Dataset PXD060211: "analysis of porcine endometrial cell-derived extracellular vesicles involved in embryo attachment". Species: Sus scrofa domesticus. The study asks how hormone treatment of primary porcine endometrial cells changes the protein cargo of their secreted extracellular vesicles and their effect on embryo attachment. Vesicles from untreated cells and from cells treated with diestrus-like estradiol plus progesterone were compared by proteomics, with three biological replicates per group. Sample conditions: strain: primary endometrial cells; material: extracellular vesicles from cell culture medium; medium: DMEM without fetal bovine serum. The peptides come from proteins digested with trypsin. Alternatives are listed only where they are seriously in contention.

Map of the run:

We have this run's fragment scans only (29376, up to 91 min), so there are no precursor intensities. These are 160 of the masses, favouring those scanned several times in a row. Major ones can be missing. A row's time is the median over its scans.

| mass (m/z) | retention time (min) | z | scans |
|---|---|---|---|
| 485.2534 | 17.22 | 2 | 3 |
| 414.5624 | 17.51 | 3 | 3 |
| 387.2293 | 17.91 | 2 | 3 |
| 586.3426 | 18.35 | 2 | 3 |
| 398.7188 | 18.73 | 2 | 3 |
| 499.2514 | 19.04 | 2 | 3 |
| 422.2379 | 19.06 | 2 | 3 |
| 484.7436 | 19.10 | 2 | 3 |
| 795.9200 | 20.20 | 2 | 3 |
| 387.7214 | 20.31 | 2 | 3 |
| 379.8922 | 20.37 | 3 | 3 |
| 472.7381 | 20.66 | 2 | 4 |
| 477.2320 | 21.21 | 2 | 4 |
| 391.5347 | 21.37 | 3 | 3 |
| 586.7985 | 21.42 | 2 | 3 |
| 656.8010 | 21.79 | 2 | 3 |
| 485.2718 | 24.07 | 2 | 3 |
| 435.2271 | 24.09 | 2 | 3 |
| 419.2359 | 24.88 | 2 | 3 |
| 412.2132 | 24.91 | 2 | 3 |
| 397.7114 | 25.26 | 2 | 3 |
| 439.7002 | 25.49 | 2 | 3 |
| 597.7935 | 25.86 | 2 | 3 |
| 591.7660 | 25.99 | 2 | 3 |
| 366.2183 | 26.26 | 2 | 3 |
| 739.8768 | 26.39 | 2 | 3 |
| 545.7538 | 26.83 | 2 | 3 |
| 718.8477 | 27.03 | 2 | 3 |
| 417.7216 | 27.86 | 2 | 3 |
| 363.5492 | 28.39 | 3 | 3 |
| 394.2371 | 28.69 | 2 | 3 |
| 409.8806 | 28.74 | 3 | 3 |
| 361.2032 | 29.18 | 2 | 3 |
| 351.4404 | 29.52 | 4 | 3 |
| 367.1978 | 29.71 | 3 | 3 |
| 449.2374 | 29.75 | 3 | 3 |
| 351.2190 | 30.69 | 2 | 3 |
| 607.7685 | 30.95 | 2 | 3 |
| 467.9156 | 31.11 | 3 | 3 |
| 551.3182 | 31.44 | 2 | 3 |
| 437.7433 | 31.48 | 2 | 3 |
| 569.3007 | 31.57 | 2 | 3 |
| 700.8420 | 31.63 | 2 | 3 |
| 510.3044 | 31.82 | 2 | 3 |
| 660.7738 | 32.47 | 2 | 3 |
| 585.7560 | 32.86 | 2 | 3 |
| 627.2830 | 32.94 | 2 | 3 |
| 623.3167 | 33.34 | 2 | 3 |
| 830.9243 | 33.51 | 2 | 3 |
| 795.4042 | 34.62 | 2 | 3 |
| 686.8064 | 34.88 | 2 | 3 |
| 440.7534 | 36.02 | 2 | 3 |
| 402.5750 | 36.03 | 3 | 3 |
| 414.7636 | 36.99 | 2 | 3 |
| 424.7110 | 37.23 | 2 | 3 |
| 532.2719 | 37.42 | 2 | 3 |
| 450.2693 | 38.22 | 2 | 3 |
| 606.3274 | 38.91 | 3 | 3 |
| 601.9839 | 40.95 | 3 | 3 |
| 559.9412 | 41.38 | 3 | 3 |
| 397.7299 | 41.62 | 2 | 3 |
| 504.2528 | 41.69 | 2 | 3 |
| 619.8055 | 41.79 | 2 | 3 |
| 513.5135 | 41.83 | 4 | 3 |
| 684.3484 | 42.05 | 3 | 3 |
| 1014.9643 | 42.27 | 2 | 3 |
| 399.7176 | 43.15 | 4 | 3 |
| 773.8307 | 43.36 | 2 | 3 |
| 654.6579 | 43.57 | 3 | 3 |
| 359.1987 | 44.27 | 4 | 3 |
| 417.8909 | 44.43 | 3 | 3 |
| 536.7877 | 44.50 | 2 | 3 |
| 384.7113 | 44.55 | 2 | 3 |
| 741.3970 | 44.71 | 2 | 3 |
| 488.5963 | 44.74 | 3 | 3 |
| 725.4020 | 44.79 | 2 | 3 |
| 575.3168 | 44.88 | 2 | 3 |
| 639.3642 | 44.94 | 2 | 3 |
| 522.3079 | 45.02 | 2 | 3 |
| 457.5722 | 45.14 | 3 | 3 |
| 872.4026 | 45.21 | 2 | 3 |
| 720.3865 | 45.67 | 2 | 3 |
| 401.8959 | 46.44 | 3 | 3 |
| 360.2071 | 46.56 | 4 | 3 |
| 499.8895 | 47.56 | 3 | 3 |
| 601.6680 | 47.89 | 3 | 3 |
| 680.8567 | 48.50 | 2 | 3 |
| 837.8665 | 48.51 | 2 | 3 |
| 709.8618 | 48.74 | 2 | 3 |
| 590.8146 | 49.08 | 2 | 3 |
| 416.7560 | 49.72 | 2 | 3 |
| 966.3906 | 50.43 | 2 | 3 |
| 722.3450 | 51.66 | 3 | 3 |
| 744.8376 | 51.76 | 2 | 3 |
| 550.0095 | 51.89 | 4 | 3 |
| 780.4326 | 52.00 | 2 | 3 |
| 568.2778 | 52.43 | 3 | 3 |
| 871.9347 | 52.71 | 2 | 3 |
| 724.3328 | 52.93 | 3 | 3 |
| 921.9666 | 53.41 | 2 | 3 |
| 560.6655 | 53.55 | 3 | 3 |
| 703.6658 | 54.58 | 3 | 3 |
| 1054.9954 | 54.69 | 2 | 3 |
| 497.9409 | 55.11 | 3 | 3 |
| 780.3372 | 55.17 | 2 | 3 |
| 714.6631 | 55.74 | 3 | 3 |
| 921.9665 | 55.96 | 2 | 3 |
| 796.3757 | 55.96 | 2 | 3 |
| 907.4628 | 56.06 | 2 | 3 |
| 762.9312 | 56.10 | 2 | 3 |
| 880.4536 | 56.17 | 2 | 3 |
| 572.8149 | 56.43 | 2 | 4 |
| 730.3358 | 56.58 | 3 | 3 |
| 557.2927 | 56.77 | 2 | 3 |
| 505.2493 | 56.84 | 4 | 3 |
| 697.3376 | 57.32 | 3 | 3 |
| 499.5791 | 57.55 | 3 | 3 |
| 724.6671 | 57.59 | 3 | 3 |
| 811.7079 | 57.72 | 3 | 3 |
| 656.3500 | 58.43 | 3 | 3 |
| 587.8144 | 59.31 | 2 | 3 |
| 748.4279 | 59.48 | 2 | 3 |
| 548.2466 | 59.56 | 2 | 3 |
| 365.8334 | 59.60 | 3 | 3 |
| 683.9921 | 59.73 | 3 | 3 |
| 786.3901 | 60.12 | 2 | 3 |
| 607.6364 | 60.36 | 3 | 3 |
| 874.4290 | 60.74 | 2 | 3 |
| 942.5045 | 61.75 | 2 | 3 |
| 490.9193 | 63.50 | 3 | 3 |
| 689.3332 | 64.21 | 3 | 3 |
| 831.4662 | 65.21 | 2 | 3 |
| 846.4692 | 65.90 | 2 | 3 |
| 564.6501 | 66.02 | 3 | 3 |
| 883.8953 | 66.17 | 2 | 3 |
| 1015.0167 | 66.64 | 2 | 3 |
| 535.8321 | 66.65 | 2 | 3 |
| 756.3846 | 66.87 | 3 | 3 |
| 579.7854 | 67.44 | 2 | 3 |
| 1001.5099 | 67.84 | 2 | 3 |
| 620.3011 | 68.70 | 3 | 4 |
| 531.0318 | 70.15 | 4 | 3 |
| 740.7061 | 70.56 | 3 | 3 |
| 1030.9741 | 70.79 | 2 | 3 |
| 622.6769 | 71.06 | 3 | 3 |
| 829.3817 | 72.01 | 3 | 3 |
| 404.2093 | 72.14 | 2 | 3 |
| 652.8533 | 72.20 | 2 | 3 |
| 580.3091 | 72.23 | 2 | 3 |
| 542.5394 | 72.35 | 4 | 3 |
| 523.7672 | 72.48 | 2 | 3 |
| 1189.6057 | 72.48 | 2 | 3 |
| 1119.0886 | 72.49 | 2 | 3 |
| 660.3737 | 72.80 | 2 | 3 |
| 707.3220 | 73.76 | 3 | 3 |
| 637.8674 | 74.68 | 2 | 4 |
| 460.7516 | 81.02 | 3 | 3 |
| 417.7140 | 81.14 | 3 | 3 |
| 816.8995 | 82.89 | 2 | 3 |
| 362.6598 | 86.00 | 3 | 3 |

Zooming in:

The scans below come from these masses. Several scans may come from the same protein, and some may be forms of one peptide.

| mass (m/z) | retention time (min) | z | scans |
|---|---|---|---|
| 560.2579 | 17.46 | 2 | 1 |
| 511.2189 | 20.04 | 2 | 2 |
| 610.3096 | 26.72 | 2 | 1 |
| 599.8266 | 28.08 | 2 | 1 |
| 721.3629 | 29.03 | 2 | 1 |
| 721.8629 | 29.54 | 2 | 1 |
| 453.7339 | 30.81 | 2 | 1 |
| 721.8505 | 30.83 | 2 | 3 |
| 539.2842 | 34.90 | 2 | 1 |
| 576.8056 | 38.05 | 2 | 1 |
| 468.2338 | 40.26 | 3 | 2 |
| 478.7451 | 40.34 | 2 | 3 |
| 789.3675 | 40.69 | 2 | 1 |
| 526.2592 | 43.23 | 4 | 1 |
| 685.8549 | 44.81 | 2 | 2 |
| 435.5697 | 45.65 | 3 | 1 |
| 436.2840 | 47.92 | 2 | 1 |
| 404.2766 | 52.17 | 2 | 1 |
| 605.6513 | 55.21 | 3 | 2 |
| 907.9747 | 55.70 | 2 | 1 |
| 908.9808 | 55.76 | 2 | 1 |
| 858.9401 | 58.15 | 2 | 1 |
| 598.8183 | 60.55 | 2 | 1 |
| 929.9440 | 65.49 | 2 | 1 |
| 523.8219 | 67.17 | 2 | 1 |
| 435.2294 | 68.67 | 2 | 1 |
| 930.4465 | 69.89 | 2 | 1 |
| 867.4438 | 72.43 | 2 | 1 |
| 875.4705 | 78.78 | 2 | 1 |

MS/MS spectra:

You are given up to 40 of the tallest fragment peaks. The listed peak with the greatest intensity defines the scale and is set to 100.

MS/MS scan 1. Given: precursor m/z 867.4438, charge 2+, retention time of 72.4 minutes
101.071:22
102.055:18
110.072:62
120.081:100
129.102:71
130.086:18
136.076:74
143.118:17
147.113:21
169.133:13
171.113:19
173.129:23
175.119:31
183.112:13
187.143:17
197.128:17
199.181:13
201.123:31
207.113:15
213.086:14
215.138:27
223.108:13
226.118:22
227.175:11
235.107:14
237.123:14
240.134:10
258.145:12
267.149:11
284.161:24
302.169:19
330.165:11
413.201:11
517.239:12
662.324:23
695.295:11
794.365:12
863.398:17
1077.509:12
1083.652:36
Ions assigned: 517.239 (y4), 863.398 (y8), 1077.509 (y10 +TL), 171.113 (b2 +LG), 215.138 (y2-CH4SO), 143.118 (a2), 110.072 (Imm-H)
Candidate sequences:
1. LGISGDITLTSASHTM[Oxidation]I isolated at M+1, 60%

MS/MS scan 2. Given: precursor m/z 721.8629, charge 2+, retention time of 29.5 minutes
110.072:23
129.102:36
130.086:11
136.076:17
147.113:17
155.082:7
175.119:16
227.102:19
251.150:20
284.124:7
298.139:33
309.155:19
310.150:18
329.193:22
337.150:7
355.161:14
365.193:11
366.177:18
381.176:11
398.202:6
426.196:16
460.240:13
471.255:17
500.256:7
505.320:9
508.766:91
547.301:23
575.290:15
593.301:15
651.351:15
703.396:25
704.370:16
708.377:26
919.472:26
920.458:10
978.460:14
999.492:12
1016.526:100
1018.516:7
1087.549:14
Ions assigned: 175.119 (y1 +R), 329.193 (y3 +PG), 651.351 (y6 +PPQ), 708.377 (y7 +G), 919.472 (y9 +PN), 460.240 (y9²⁺), 1016.526 (y10 +P), 508.766 (y10²⁺), 355.161 (b4), 426.196 (b5 +A), 999.492 (y10-NH3), 500.256 (y10-NH3²⁺), 337.150 (b4-H2O), 398.202 (a5), 155.082 (int(GP)), 227.102 (int(PE)), 284.124 (int(GPE)), 298.139 (int(PEA)), 309.155 (int(PPN)), 366.177 (int(PPNG))
Candidate sequences:
1. AGPEAPPNGPPQPGR isolated at M+1, 99%

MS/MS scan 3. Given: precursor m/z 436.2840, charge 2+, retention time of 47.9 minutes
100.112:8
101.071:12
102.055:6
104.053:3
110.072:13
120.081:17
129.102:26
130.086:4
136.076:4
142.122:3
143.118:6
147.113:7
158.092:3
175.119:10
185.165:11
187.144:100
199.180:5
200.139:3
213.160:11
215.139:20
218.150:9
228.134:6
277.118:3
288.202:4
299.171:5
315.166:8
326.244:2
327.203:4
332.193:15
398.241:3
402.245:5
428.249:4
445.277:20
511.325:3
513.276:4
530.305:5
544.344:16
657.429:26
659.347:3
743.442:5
Ions assigned: 147.113 (y1 +K), 218.150 (y2 +A), 332.193 (y3 +N), 445.277 (y4 +L), 544.344 (y5 +V), 657.429 (y6 +L), 215.139 (b2 +TL), 129.102 (y1-H2O), 130.086 (y1-NH3), 200.139 (y2-H2O), 315.166 (y3-NH3), 428.249 (y4-NH3), 187.144 (a2), 185.165 (int(LV-CO)), 213.160 (int(LV)), 228.134 (int(LN)), 299.171 (int(LNA)), 326.244 (int(LLV)), 327.203 (int(VLN)), 398.241 (int(VLNA))
Candidate sequences:
1. TLLVLNAK, 99%

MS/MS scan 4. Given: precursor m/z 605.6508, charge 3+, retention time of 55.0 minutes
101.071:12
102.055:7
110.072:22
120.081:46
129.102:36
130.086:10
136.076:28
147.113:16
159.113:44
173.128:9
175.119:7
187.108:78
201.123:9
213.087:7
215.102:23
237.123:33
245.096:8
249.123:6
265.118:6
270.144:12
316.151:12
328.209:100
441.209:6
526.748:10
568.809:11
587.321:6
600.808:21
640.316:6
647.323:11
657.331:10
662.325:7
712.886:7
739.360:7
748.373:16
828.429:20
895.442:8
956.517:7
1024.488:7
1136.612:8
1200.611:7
Ions assigned: 147.113 (y1 +K), 828.429 (y7), 956.517 (y8 +K), 1200.611 (y10 +PM[+15.9949]), 600.808 (y10²⁺), 215.102 (b2 +DV), 129.102 (y1-H2O), 130.086 (y1-NH3), 1136.612 (y10-CH4SO), 568.809 (y10-CH4SO²⁺), 187.108 (a2), 102.055 (Imm-E)
Candidate sequences:
1. DVLSSLPM[+15.9949]KPC[+71.0371]PEAIK, 90%

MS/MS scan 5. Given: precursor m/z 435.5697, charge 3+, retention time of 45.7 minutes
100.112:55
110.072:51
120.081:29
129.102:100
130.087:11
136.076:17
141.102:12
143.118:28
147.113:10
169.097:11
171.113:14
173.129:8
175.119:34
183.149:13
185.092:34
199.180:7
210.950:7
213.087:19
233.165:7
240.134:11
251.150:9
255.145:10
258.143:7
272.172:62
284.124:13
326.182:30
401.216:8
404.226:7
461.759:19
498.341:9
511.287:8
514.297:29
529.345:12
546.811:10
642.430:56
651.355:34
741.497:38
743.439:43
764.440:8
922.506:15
Ions assigned: 175.119 (y1 +R), 272.172 (y2 +P), 401.216 (y3 +E), 514.297 (y4 +I), 651.355 (y5 +H), 326.182 (y5²⁺), 764.440 (y6 +L), 922.506 (y8 +SA), 461.759 (y8²⁺), 546.811 (y10²⁺ +AV), 213.087 (b2 +DP), 284.124 (b3 +A), 255.145 (y2-NH3), 185.092 (a2), 141.102 (int(PA-CO)), 143.118 (int(AV-CO)), 169.097 (int(PA)), 171.113 (int(AV)), 240.134 (int(AVS-H2O)), 251.150 (int(LH)), 258.143 (int(AVS)), 110.072 (Imm-H)
Candidate sequences:
1. DPAVSALHIEPR, 99%

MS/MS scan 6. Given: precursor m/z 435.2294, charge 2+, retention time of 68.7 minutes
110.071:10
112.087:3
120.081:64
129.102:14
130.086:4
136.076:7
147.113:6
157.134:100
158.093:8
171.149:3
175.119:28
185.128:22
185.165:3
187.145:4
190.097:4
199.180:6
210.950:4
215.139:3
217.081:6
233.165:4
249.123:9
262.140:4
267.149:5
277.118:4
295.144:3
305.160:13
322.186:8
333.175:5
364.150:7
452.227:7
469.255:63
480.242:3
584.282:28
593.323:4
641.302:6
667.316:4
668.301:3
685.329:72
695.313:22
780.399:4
Ions assigned: 175.119 (y1 +R), 322.186 (y2 +F), 469.255 (y3 +F), 584.282 (y4 +D), 685.329 (y5 +T), 185.128 (b2 +AL), 158.093 (y1-NH3), 305.160 (y2-NH3), 452.227 (y3-NH3), 667.316 (y5-H2O), 668.301 (y5-NH3), 780.399 (y6-H2O), 157.134 (a2), 187.145 (int(LT-CO)), 215.139 (int(LT)), 217.081 (int(TD)), 267.149 (int(FF-CO)), 295.144 (int(FF)), 364.150 (int(TDF)), 112.087 (Imm-R-NH3), 120.081 (Imm-F)
Candidate sequences:
1. ALTDFFR, 99%

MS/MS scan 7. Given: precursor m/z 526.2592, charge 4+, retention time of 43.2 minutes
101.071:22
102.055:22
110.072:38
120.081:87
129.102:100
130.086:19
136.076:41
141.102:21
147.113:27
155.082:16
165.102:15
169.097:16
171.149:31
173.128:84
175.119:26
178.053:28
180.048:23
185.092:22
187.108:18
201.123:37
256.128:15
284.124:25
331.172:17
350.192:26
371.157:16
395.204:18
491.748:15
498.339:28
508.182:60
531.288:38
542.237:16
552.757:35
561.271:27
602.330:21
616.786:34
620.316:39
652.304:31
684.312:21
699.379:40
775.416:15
Ions assigned: 175.119 (y1 +R), 395.204 (y3 +GY), 542.237 (y4 +M[Oxidation]), 684.312 (y6 +AA), 552.757 (b10²⁺), 616.786 (b11²⁺ +Q), 652.304 (b12²⁺ +A), 620.316 (y6-CH4SO), 101.071 (Imm-Q), 102.055 (Imm-E), 110.072 (Imm-H), 136.076 (Imm-Y)
Candidate sequences:
1. SGTVEHHELNQAIAAM[Oxidation]GYR isolated at M+2, 85%

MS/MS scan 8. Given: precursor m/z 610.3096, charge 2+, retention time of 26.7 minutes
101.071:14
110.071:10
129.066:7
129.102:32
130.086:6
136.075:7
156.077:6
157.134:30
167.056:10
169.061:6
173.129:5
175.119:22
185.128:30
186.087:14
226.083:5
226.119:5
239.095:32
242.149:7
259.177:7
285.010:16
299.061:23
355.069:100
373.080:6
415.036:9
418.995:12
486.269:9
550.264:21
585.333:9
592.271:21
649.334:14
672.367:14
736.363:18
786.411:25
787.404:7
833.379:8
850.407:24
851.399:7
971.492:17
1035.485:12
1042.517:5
Ions assigned: 175.119 (y1 +R), 550.264 (y4 +EM[Oxidation]V), 649.334 (y5 +V), 736.363 (y6 +S), 850.407 (y7 +N), 1035.485 (y9 +GQ), 185.128 (b2 +LA), 242.149 (b3 +G), 486.269 (y4-CH4SO), 585.333 (y5-CH4SO), 672.367 (y6-CH4SO), 786.411 (y7-CH4SO), 833.379 (y7-NH3), 971.492 (y9-CH4SO), 157.134 (a2), 101.071 (Imm-Q)
Candidate sequences:
1. LAGQNSVEM[Oxidation]VR, 99%

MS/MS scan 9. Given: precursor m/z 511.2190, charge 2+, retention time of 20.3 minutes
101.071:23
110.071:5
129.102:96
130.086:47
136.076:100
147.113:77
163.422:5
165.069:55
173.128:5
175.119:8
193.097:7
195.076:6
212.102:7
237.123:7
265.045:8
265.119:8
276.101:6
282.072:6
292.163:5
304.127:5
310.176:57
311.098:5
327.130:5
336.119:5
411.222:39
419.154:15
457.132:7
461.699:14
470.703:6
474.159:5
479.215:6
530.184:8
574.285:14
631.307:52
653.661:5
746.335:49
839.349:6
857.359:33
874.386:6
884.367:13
Ions assigned: 147.113 (y1 +K), 310.176 (y2 +Y), 411.222 (y3 +T), 574.285 (y4 +Y), 631.307 (y5 +G), 746.335 (y6 +D), 874.386 (y7 +Q), 276.101 (b2 +M[Oxidation]Q), 129.102 (y1-H2O), 130.086 (y1-NH3), 292.163 (y2-H2O), 857.359 (y7-NH3), 212.102 (b2-CH4SO), 327.130 (b3-CH4SO), 479.215 (prec-CH4SO²⁺), 237.123 (int(YT-CO)), 265.119 (int(YT)), 336.119 (int(DGY)), 101.071 (Imm-Q), 136.076 (Imm-Y)
Candidate sequences:
1. M[Oxidation]QDGYTYK, 99%

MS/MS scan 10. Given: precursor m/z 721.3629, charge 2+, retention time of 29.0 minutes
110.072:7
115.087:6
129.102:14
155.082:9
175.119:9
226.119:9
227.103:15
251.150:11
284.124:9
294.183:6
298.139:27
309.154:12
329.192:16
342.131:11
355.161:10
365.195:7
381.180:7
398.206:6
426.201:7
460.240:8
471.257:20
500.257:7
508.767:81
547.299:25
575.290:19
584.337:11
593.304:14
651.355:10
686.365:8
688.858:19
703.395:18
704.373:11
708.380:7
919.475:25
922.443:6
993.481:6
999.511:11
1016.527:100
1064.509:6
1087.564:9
Ions assigned: 175.119 (y1 +R), 329.192 (y3 +PG), 651.355 (y6 +PPQ), 708.380 (y7 +G), 919.475 (y9 +PN), 460.240 (y9²⁺), 1016.527 (y10 +P), 508.767 (y10²⁺), 1087.564 (y11 +A), 226.119 (b3 +AGP), 355.161 (b4 +E), 426.201 (b5 +A), 500.257 (y10-NH3²⁺), 398.206 (a5), 155.082 (int(GP)), 227.103 (int(PE)), 284.124 (int(GPE)), 298.139 (int(PEA)), 309.154 (int(PPN))
Candidate sequences:
1. AGPEAPPNGPPQPGR, 99%

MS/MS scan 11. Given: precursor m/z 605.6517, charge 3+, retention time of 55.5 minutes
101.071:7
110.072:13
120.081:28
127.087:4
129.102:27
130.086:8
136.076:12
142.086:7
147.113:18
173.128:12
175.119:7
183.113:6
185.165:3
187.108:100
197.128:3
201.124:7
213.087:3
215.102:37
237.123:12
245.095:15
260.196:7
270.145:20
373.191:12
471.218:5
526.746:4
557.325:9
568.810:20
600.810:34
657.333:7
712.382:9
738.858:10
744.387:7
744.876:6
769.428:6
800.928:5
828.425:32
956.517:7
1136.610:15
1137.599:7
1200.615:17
The same precursor as scan 4. Recurring here: that scan's b2, y1, y7, y8, y10 and y10²⁺.
Ions assigned: 147.113 (y1 +K), 260.196 (y2 +I), 557.325 (y5 +PEA), 828.425 (y7 +PC[+71.0371]), 956.517 (y8 +K), 1200.615 (y10 +PM[+15.9949]), 600.810 (y10²⁺), 744.387 (y13²⁺ +SSL), 800.928 (y14²⁺ +L), 215.102 (b2 +DV), 712.382 (b7), 129.102 (y1-H2O), 130.086 (y1-NH3), 1136.610 (y10-CH4SO), 568.810 (y10-CH4SO²⁺), 187.108 (a2), 173.128 (int(LS-CO)), 183.113 (int(LS-H2O)), 201.124 (int(LS)), 245.095 (int(PM[+15.9949])), 373.191 (int(PM[+15.9949]K))
Candidate sequences:
1. DVLSSLPM[+15.9949]KPC[+71.0371]PEAIK, 90%

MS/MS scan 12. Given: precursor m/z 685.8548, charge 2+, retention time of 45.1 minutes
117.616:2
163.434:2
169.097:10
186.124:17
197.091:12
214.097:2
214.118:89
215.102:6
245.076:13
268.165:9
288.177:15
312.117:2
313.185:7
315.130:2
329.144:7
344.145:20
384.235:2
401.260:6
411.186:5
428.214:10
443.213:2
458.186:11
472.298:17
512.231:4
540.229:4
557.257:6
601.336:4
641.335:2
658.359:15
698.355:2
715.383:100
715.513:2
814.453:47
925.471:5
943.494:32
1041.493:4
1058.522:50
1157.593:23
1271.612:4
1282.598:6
Ions assigned: nothing assigned
Candidate sequences: not identified

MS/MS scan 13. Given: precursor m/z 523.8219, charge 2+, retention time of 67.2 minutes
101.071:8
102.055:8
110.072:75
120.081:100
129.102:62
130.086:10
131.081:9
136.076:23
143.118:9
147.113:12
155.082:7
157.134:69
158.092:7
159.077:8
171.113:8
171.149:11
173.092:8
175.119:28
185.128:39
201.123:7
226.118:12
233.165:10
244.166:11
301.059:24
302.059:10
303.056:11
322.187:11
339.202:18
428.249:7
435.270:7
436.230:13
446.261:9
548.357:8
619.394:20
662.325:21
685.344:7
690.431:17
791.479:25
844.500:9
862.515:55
Ions assigned: 175.119 (y1 +R), 322.187 (y2 +F), 435.270 (y3 +I), 548.357 (y4 +L), 619.394 (y5 +A), 690.431 (y6 +A), 791.479 (y7 +T), 862.515 (y8 +A), 185.128 (b2 +AI), 428.249 (b5 +ATA), 158.092 (y1-NH3), 844.500 (y8-H2O), 339.202 (b4-H2O), 157.134 (a2), 155.082 (int(AT-H2O)), 173.092 (int(AT)), 120.081 (Imm-F)
Candidate sequences:
1. AIATAALIFR, 99%

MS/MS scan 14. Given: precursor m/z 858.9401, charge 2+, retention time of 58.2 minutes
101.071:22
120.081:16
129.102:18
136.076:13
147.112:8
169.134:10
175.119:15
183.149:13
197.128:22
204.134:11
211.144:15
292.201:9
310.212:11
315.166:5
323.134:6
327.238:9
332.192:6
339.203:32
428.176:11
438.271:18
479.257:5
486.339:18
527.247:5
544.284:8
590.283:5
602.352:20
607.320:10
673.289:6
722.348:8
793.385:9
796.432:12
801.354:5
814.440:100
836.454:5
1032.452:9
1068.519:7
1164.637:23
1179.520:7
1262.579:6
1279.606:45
Ions assigned: 147.112 (y1 +K), 204.134 (y2 +G), 332.192 (y3 +Q), 479.257 (y4 +F), 607.320 (y5 +Q), 722.348 (y6 +D), 793.385 (y7 +A), 1068.519 (y9 +FQ), 1279.606 (y11 +PN), 197.128 (b2 +VP), 310.212 (b3 +L), 438.271 (b4 +Q), 796.432 (b7 +PNF), 129.102 (y1-H2O), 315.166 (y3-NH3), 1262.579 (y11-NH3), 292.201 (b3-H2O), 169.134 (a2), 339.203 (int(PLQ)), 673.289 (int(PNFQAD)), 101.071 (Imm-Q), 120.081 (Imm-F)
Candidate sequences:
1. VPLQPNFQADQFQGK, 99%

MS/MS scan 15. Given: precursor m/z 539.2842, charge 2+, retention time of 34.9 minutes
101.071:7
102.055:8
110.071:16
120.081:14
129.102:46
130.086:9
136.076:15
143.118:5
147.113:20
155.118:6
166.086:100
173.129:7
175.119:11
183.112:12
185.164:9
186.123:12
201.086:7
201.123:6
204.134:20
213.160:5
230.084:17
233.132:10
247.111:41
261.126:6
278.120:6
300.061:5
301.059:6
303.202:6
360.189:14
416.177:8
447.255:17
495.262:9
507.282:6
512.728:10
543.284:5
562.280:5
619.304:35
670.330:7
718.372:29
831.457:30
Ions assigned: 147.113 (y1 +K), 204.134 (y2 +G), 303.202 (y3 +V), 447.255 (y5 +SG), 562.280 (y6 +D), 619.304 (y7 +G), 718.372 (y8 +V), 831.457 (y9 +L), 247.111 (b2 +VM[Oxidation]), 129.102 (y1-H2O), 130.086 (y1-NH3), 186.123 (y2-H2O), 183.112 (b2-CH4SO), 507.282 (prec-CH4SO²⁺)
Candidate sequences:
1. VM[Oxidation]LVGDSGVGK, 99%

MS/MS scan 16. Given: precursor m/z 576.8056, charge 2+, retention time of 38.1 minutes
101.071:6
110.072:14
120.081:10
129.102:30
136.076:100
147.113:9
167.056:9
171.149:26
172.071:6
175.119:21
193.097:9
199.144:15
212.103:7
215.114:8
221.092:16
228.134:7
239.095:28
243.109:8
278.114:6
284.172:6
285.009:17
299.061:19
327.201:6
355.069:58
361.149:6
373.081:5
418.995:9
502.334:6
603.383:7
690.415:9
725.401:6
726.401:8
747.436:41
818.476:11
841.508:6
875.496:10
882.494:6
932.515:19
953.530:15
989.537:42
Ions assigned: 175.119 (y1 +R), 502.334 (y4 +LTI), 603.383 (y5 +T), 690.415 (y6 +S), 747.436 (y7 +G), 818.476 (y8 +A), 875.496 (y9 +G), 932.515 (y10 +G), 989.537 (y11 +G), 221.092 (b2 +YG), 278.114 (b3 +G), 193.097 (a2), 172.071 (int(GGG)), 243.109 (int(GGGA)), 136.076 (Imm-Y)
Candidate sequences:
1. YGGGAGSTLTIR, 99%

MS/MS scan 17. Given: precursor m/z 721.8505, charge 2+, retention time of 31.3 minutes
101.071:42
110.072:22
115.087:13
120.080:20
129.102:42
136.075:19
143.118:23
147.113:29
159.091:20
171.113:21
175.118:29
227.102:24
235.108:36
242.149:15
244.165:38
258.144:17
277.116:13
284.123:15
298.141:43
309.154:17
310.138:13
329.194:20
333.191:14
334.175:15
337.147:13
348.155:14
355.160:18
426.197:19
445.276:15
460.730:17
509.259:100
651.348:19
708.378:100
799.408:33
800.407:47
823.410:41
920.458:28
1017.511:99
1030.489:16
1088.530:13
Against scan 10, this peptide measures about 0.98 Da heavier. Shared peaks include scan 10's b4, b5, y1, y3, y6 and y7. Moved by the same mass, divided by the ion's charge: scan 10's y9 to 920.458, y9²⁺ to 460.730, y10 to 1017.511, y10²⁺ to 509.259, y11 to 1088.530.
Ions assigned: 175.118 (y1 +R), 329.194 (y3 +PG), 651.348 (y6 +PPQ), 708.378 (y7 +G), 823.410 (y8 +N[Deamidated]), 920.458 (y9 +P), 460.730 (y9²⁺), 1017.511 (y10 +P), 509.259 (y10²⁺), 1088.530 (y11 +A), 355.160 (b4), 426.197 (b5 +A), 337.147 (b4-H2O), 101.071 (a2), 227.102 (int(PE)), 284.123 (int(GPE)), 298.141 (int(PEA)), 310.138 (int(PPN[Deamidated]))
Candidate sequences:
1. AGPEAPPN[Deamidated]GPPQPGR, 90%

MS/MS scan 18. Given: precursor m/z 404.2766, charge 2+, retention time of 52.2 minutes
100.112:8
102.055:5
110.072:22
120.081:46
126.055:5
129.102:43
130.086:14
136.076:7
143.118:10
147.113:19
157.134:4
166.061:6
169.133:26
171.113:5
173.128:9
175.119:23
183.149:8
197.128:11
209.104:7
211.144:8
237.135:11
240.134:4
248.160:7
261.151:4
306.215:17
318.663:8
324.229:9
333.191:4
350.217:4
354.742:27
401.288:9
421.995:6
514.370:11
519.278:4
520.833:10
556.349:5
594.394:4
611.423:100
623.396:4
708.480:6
Ions assigned: 175.119 (y1 +R), 401.288 (y3 +LI), 514.370 (y4 +L), 611.423 (y5 +P), 306.215 (y5²⁺), 708.480 (y6 +P), 354.742 (y6²⁺), 197.128 (b2 +VP), 594.394 (y5-NH3), 169.133 (a2), 183.149 (int(PL-CO)), 211.144 (int(PL)), 324.229 (int(PLL))
Candidate sequences:
1. VPPLLIR, 99%

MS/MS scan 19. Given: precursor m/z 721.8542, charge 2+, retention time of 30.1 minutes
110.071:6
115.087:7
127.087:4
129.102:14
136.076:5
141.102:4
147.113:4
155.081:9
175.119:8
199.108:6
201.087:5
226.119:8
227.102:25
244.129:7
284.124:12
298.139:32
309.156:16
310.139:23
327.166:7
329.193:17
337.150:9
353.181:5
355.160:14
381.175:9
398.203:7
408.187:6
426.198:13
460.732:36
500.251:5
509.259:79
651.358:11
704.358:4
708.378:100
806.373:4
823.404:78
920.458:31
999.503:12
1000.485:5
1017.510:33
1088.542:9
Same precursor as scan 17. Shared peaks include that scan's y6, y7, y8, y9, y9²⁺, y10, y10²⁺ and y11.
Ions assigned: 175.119 (y1 +R), 329.193 (y3 +PG), 651.358 (y6 +PPQ), 708.378 (y7 +G), 823.404 (y8 +N[Deamidated]), 920.458 (y9 +P), 460.732 (y9²⁺), 1017.510 (y10 +P), 509.259 (y10²⁺), 1088.542 (y11 +A), 226.119 (b3 +AGP), 355.160 (b4 +E), 426.198 (b5 +A), 806.373 (y8-NH3), 1000.485 (y10-NH3), 337.150 (b4-H2O), 408.187 (b5-H2O), 327.166 (a4), 398.203 (a5), 127.087 (int(GP-CO)), 155.081 (int(GP)), 199.108 (int(PE-CO)), 201.087 (int(EA)), 227.102 (int(PE)), 284.124 (int(GPE)), 298.139 (int(PEA)), 310.139 (int(PPN[Deamidated])), 381.175 (int(APPN[Deamidated]))
Candidate sequences:
1. AGPEAPPN[Deamidated]GPPQPGR, 99%

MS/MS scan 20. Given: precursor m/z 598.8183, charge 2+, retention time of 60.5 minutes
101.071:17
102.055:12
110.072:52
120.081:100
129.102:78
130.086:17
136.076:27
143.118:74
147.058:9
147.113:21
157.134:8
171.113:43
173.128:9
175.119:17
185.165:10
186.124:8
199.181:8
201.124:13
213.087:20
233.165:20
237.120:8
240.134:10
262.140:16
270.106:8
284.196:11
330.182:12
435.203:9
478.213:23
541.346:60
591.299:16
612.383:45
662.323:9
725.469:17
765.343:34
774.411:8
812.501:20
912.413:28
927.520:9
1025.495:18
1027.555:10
Ions assigned: 175.119 (y1 +R), 541.346 (y5), 612.383 (y6 +A), 725.469 (y7 +L), 812.501 (y8 +S), 927.520 (y9 +D), 270.106 (b3 +DGP)
Candidate sequences:
1. DGPDSLAPVLGR, 99%

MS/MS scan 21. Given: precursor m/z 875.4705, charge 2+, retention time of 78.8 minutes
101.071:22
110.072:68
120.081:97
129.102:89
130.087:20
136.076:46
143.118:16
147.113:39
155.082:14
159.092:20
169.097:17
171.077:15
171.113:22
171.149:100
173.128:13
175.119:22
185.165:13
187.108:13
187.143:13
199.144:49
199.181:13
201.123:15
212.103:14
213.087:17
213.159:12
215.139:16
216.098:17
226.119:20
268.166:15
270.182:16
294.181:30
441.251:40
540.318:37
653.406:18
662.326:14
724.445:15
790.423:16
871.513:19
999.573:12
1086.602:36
Ions assigned: 147.113 (y1 +K), 294.181 (y2 +F), 441.251 (y3 +F), 540.318 (y4 +V), 653.406 (y5 +I), 724.445 (y6 +A), 871.513 (y7 +F), 999.573 (y8 +Q), 1086.602 (y9 +S), 199.144 (b2 +VV), 129.102 (y1-H2O), 130.087 (y1-NH3), 268.166 (b3-H2O), 171.149 (a2), 169.097 (int(VS-H2O)), 185.165 (int(IV-CO)), 187.108 (int(VS)), 213.159 (int(IV)), 216.098 (int(TN)), 101.071 (Imm-Q), 120.081 (Imm-F), 136.076 (Imm-Y)
Candidate sequences:
1. VVSTNYSQFAIVFFK, 90%

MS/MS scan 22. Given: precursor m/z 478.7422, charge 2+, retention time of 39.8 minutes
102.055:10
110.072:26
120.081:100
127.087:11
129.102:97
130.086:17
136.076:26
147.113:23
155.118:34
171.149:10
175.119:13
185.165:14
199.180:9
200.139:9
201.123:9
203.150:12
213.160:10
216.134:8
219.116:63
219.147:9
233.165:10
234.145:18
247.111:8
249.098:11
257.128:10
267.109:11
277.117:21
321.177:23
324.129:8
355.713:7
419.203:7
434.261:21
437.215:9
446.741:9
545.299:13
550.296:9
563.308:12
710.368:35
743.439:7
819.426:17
Ions assigned: 147.113 (y1 +K), 234.145 (y2 +S), 321.177 (y3 +S), 434.261 (y4 +L), 563.308 (y5 +E), 710.368 (y6 +F), 247.111 (b2 +M[Oxidation]V), 129.102 (y1-H2O), 130.086 (y1-NH3), 216.134 (y2-H2O), 545.299 (y5-H2O), 219.116 (a2), 446.741 (prec-CH4SO²⁺), 201.123 (int(LS)), 277.117 (int(FE)), 102.055 (Imm-E), 120.081 (Imm-F)
Candidate sequences:
1. M[Oxidation]VFELSSK, 99%

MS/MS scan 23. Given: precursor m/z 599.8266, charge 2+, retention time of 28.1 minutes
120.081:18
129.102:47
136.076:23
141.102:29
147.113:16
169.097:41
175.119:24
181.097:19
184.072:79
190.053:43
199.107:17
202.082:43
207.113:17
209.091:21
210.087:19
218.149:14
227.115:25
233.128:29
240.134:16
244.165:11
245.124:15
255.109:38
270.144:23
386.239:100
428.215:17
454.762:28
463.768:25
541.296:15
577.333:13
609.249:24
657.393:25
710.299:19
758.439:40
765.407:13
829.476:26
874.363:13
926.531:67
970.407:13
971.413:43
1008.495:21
Ions assigned: 147.113 (y1 +K), 218.149 (y2 +A), 386.239 (y4 +PA), 657.393 (y7 +SAL), 758.439 (y8 +T), 829.476 (y9 +A), 926.531 (y10 +P), 463.768 (y10²⁺), 202.082 (b3 +GGS), 129.102 (y1-H2O), 454.762 (y10-H2O²⁺), 184.072 (b3-H2O), 255.109 (b4-H2O), 141.102 (int(AP-CO)), 169.097 (int(AP)), 240.134 (int(APA)), 270.144 (int(PAT)), 428.215 (int(PATSA)), 541.296 (int(PATSAL))
Candidate sequences:
1. GGSAPATSALPAAK, 99%

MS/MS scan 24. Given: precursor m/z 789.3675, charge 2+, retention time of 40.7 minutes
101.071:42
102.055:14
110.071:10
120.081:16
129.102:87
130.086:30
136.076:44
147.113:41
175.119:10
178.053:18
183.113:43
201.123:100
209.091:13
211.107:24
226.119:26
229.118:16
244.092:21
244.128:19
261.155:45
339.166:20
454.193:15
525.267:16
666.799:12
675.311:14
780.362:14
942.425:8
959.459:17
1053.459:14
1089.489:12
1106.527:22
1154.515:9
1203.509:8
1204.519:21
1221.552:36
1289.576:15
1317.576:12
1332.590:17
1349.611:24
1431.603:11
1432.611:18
Ions assigned: 147.113 (y1 +K), 261.155 (y2 +N), 525.267 (y4 +TY), 959.459 (y7 +YRD), 1106.527 (y8 +F), 1221.552 (y9 +D), 1349.611 (y10 +Q), 675.311 (y10²⁺), 229.118 (b2 +EV), 1053.459 (b8), 1154.515 (b9 +T), 1317.576 (b10 +Y), 129.102 (y1-H2O), 130.086 (y1-NH3), 244.128 (y2-NH3), 942.425 (y7-NH3), 1204.519 (y9-NH3), 1332.590 (y10-NH3), 666.799 (y10-NH3²⁺), 211.107 (b2-H2O), 339.166 (b3-H2O), 454.193 (b4-H2O), 102.055 (a1), 201.123 (a2), 1289.576 (a10), 780.362 (prec-H2O²⁺), 244.092 (int(QD)), 101.071 (Imm-Q), 120.081 (Imm-F), 136.076 (Imm-Y)
Candidate sequences:
1. EVQDFYRDTYNK, 99%

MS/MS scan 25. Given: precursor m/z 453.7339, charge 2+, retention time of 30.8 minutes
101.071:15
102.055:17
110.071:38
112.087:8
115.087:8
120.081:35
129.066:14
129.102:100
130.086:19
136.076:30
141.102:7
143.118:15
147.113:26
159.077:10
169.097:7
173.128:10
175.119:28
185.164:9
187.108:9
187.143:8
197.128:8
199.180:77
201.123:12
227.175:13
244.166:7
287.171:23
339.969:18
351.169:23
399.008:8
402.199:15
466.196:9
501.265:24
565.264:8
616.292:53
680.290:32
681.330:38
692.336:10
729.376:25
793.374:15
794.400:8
Ions assigned: 147.113 (y1 +K), 351.169 (y3 +GM[Oxidation]), 466.196 (y4 +D), 565.264 (y5 +V), 680.290 (y6 +D), 793.374 (y7 +L), 227.175 (b2 +IL), 129.102 (y1-H2O), 130.086 (y1-NH3), 287.171 (y3-CH4SO), 402.199 (y4-CH4SO), 501.265 (y5-CH4SO), 616.292 (y6-CH4SO), 729.376 (y7-CH4SO), 199.180 (a2)
Candidate sequences:
1. ILDVDGM[Oxidation]K, 99%

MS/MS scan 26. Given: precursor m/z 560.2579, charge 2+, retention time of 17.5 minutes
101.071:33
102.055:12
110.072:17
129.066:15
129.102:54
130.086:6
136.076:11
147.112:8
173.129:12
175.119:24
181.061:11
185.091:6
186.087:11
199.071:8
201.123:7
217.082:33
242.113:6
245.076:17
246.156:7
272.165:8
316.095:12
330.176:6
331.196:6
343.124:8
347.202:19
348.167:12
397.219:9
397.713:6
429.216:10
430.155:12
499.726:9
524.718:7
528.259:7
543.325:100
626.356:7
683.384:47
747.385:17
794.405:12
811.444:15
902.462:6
Ions assigned: 175.119 (y1 +R), 246.156 (y2 +A), 347.202 (y3 +T), 543.325 (y5 +PV), 272.165 (y5²⁺), 747.385 (y7 +GM[Oxidation]), 245.076 (b2 +DE), 430.155 (b4 +QG), 330.176 (y3-NH3), 683.384 (y7-CH4SO), 811.444 (y8-CH4SO), 429.216 (y8-H2O²⁺), 217.082 (a2), 528.259 (prec-CH4SO²⁺), 173.129 (int(VT-CO)), 186.087 (int(QG)), 201.123 (int(VT)), 101.071 (Imm-Q), 102.055 (Imm-E)
Candidate sequences:
1. DEQGM[Oxidation]PVTAR, 99%

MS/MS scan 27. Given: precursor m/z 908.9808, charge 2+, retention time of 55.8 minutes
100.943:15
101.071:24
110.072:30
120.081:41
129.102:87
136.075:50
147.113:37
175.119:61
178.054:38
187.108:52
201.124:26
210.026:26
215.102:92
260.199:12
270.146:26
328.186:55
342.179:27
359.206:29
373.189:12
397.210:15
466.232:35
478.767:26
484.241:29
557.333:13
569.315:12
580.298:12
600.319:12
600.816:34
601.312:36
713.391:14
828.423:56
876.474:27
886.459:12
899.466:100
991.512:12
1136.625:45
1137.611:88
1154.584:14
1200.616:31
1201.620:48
Ions assigned: 147.113 (y1 +K), 260.199 (y2 +I), 557.333 (y5 +PEA), 828.423 (y7 +PC[+71.0371]), 478.767 (y8²⁺ +K), 1200.616 (y10 +PM[+15.9949]), 600.816 (y10²⁺), 215.102 (b2 +DV), 328.186 (b3 +L), 129.102 (y1-H2O), 1136.625 (y10-CH4SO), 397.210 (b4-H2O), 484.241 (b5-H2O), 187.108 (a2), 899.466 (prec-NH3²⁺), 373.189 (int(PM[+15.9949]K)), 1201.620 (y10 iso1)
Candidate sequences:
1. DVLSSLPM[+15.9949]KPC[+71.0371]PEAIK isolated at M+2, 90%

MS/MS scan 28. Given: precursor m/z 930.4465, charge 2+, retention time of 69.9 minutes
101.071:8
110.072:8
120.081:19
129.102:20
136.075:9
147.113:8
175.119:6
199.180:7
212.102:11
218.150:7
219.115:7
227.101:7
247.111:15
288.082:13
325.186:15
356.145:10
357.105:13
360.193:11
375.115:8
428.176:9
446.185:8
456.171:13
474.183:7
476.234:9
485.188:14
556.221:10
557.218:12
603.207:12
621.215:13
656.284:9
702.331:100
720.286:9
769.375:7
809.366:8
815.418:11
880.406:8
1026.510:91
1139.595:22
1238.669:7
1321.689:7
Ions assigned: 147.113 (y1 +K), 218.150 (y2 +A), 476.234 (y4 +EE), 702.331 (y6 +PE), 815.418 (y7 +I), 1026.510 (y9 +PN), 1139.595 (y10 +L), 1238.669 (y11 +V), 288.082 (b3 +N[Deamidated]GD), 375.115 (b4 +S), 474.183 (b5 +V), 621.215 (b6 +M[Oxidation]), 720.286 (b7 +V), 129.102 (y1-H2O), 357.105 (b4-H2O), 456.171 (b5-H2O), 557.218 (b6-CH4SO), 603.207 (b6-H2O), 656.284 (b7-CH4SO), 769.375 (b8-CH4SO), 446.185 (a5), 212.102 (int(PN)), 219.115 (int(VM[Oxidation]-CO)), 227.101 (int(PE)), 247.111 (int(VM[Oxidation])), 325.186 (int(LPN)), 356.145 (int(PEE)), 360.193 (int(M[Oxidation]VL)), 485.188 (int(PEEE)), 556.221 (int(PEEEA))
Candidate sequences:
1. N[Deamidated]GDSVM[Oxidation]VLPNIPEEEAK isolated at M+1, 90%

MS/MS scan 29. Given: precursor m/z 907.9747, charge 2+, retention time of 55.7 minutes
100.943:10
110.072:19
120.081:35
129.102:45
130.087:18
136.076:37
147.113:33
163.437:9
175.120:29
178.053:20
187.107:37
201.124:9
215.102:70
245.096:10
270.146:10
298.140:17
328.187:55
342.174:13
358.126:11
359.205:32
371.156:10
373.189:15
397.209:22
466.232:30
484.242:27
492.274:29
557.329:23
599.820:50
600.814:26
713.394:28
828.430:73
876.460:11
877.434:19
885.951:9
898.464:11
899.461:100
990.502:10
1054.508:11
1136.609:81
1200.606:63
Same neutral mass as scan 11, in a different charge state and at about the same time. The peaks in common include scan 11's b2, y1, y5, y7, y10 and y10²⁺.
Ions assigned: 147.113 (y1 +K), 557.329 (y5), 828.430 (y7 +PC[+71.0371]), 1200.606 (y10 +PM[+15.9949]K), 600.814 (y10²⁺), 215.102 (b2 +DV), 328.187 (b3 +L), 129.102 (y1-H2O), 130.087 (y1-NH3), 1136.609 (y10-CH4SO), 397.209 (b4-H2O), 484.242 (b5-H2O), 187.107 (a2), 899.461 (prec-NH3²⁺), 201.124 (int(LS)), 245.096 (int(PM[+15.9949])), 298.140 (int(PEA)), 373.189 (int(PM[+15.9949]K))
Candidate sequences:
1. DVLSSLPM[+15.9949]KPC[+71.0371]PEAIK, 90%

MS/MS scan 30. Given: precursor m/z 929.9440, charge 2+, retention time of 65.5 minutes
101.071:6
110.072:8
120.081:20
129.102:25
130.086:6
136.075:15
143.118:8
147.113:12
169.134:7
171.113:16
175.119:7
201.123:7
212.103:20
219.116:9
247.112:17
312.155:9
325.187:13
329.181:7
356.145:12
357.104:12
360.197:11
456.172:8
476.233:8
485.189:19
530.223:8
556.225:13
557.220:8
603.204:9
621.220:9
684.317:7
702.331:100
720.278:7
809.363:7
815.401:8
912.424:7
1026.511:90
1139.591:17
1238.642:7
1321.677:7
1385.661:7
Ions assigned: 147.113 (y1 +K), 476.233 (y4 +EEA), 702.331 (y6 +PE), 815.401 (y7 +I), 1026.511 (y9 +PN), 1139.591 (y10 +L), 1238.642 (y11 +V), 621.220 (b6), 720.278 (b7 +V), 129.102 (y1-H2O), 130.086 (y1-NH3), 201.123 (y2-NH3), 329.181 (y3-H2O), 684.317 (y6-H2O), 357.104 (b4-H2O), 456.172 (b5-H2O), 557.220 (b6-CH4SO), 603.204 (b6-H2O), 912.424 (b9-H2O), 212.103 (int(PN)), 219.116 (int(VM[Oxidation]-CO)), 247.112 (int(VM[Oxidation])), 325.187 (int(LPN)), 356.145 (int(PEE)), 360.197 (int(M[Oxidation]VL)), 485.189 (int(PEEE)), 556.225 (int(PEEEA))
Candidate sequences:
1. N[Deamidated]GDSVM[Oxidation]VLPNIPEEEAK, 90%

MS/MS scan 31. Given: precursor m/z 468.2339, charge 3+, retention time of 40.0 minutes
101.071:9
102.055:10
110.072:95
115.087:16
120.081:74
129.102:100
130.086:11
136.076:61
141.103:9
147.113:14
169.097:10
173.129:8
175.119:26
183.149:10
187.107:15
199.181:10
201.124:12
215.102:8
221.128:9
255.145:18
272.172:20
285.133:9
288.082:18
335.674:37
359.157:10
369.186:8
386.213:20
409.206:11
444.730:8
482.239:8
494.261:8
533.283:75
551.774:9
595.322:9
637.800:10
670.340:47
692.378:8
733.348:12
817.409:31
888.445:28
Ions assigned: 175.119 (y1 +R), 272.172 (y2 +P), 386.213 (y3 +N), 533.283 (y4 +F), 670.340 (y5 +H), 335.674 (y5²⁺), 817.409 (y6 +F), 409.206 (y6²⁺), 888.445 (y7 +A), 444.730 (y7²⁺), 494.261 (y8²⁺ +V), 551.774 (y9²⁺ +D), 637.800 (y11²⁺ +GN[Deamidated]), 733.348 (b7), 255.145 (y2-NH3), 369.186 (y3-NH3), 169.097 (b2-NH3), 285.133 (b6-NH3²⁺), 187.107 (int(DV-CO)), 215.102 (int(DV)), 288.082 (int(GN[Deamidated]D)), 110.072 (Imm-H), 120.081 (Imm-F)
Candidate sequences:
1. KGN[Deamidated]DVAFHFNPR, 95%

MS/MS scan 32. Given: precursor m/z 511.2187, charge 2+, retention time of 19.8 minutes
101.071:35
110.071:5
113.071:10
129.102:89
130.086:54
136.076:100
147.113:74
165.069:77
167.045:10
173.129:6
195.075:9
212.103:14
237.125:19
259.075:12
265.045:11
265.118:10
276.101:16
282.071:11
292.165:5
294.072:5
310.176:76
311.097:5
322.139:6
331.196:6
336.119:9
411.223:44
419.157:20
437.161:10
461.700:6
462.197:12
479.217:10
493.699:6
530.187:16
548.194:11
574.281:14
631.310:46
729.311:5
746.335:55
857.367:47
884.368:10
The same precursor as scan 9. The peaks in common include that scan's b2, y1, y2, y3, y4, y5 and y6.
Ions assigned: 147.113 (y1 +K), 310.176 (y2 +Y), 411.223 (y3 +T), 574.281 (y4 +Y), 631.310 (y5 +G), 746.335 (y6 +D), 276.101 (b2 +M[Oxidation]Q), 129.102 (y1-H2O), 130.086 (y1-NH3), 292.165 (y2-H2O), 729.311 (y6-NH3), 857.367 (y7-NH3), 212.103 (b2-CH4SO), 259.075 (b2-NH3), 479.217 (prec-CH4SO²⁺), 237.125 (int(YT-CO)), 265.118 (int(YT)), 322.139 (int(GYT)), 336.119 (int(DGY)), 101.071 (Imm-Q), 136.076 (Imm-Y)
Candidate sequences:
1. M[Oxidation]QDGYTYK, 99%

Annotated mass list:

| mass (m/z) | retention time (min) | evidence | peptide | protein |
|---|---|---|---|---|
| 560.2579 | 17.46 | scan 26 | DEQGM[Oxidation]PVTAR | PRDX6 |
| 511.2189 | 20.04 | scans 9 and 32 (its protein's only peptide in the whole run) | M[Oxidation]QDGYTYK | MAL (rests on one peptide) |
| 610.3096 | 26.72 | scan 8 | LAGQNSVEM[Oxidation]VR | STC1 |
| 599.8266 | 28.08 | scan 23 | GGSAPATSALPAAK | RAB26 |
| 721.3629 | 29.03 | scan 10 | AGPEAPPNGPPQPGR | RAB26 |
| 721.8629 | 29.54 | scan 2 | AGPEAPPNGPPQPGR isolated at M+1 | RAB26 |
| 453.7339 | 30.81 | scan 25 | ILDVDGM[Oxidation]K | RAB26 |
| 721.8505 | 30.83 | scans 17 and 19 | AGPEAPPN[Deamidated]GPPQPGR | RAB26 |
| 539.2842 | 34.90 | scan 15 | VM[Oxidation]LVGDSGVGK | RAB26 |
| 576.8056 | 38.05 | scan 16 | YGGGAGSTLTIR | Env protein (F8S327) |
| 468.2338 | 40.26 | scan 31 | KGN[Deamidated]DVAFHFNPR | Galectin (A0A8D1CPB2) |
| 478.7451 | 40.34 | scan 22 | M[Oxidation]VFELSSK | GSTO1 |
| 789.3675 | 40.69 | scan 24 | EVQDFYRDTYNK | CD9 |
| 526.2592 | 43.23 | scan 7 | SGTVEHHELNQAIAAM[Oxidation]GYR isolated at M+2 | Grancalcin (A0A8D0UXF9) |
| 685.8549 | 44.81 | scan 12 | unknown | - |
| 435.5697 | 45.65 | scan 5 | DPAVSALHIEPR | GSTO1 |
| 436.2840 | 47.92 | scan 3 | TLLVLNAK | GSTO1 |
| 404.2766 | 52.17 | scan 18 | VPPLLIR | GSTO1 |
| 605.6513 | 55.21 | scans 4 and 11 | DVLSSLPM[+15.9949]KPC[+71.0371]PEAIK | CD9 |
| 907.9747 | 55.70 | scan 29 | DVLSSLPM[+15.9949]KPC[+71.0371]PEAIK | CD9 |
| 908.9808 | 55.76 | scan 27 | DVLSSLPM[+15.9949]KPC[+71.0371]PEAIK isolated at M+2 | CD9 |
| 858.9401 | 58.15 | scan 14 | VPLQPNFQADQFQGK | BBLN |
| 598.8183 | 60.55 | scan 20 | DGPDSLAPVLGR | TLL2 |
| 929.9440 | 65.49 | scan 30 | N[Deamidated]GDSVM[Oxidation]VLPNIPEEEAK | PRDX6 |
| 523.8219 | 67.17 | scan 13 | AIATAALIFR | SNTN |
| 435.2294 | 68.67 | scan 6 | ALTDFFR | Grancalcin (A0A8D0UXF9) |
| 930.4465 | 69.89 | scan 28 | N[Deamidated]GDSVM[Oxidation]VLPNIPEEEAK isolated at M+1 | PRDX6 |
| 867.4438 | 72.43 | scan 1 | LGISGDITLTSASHTM[Oxidation]I isolated at M+1 (uncertain) | Galectin (A0A8D1CPB2), if the peptide is right |
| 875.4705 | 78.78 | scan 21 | VVSTNYSQFAIVFFK | BBLN |

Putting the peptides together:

- Scans 2, 10, 15, 17, 19, 23 and 25: 4 peptides of small monomeric GTPase (RAB26, A0A4X1VUD2). These scans cover residues 11-24, 36-50, 66-76 and 105-112 of its 365 residues.
- Scans 3, 5, 18 and 22: 4 peptides of Glutathione S-transferase omega-1 (GSTO1, Q9N1F5). These scans cover residues 38-45, 115-129 and 209-220 of its 241 residues.
- Scans 4, 11, 24, 27 and 29: 2 peptides of CD9 antigen (CD9, Q8WMQ3). These scans cover residues 118-129 and 169-184 of its 226 residues.
- Scans 6 and 7: 2 peptides of Grancalcin (A0A8D0UXF9). These scans cover residues 216-234 and 267-273 of its 297 residues.
- Scans 14 and 21: 2 peptides of Lipocalin/cytosolic fatty-acid binding domain-containing protein (BBLN, A0A8D1SPS6). These scans cover residues 116-130 and 210-224 of its 425 residues.
- Scans 26, 28 and 30: 2 peptides of Peroxiredoxin-6 (PRDX6, Q9TSX9). These scans cover residues 123-132 and 183-199 of its 224 residues.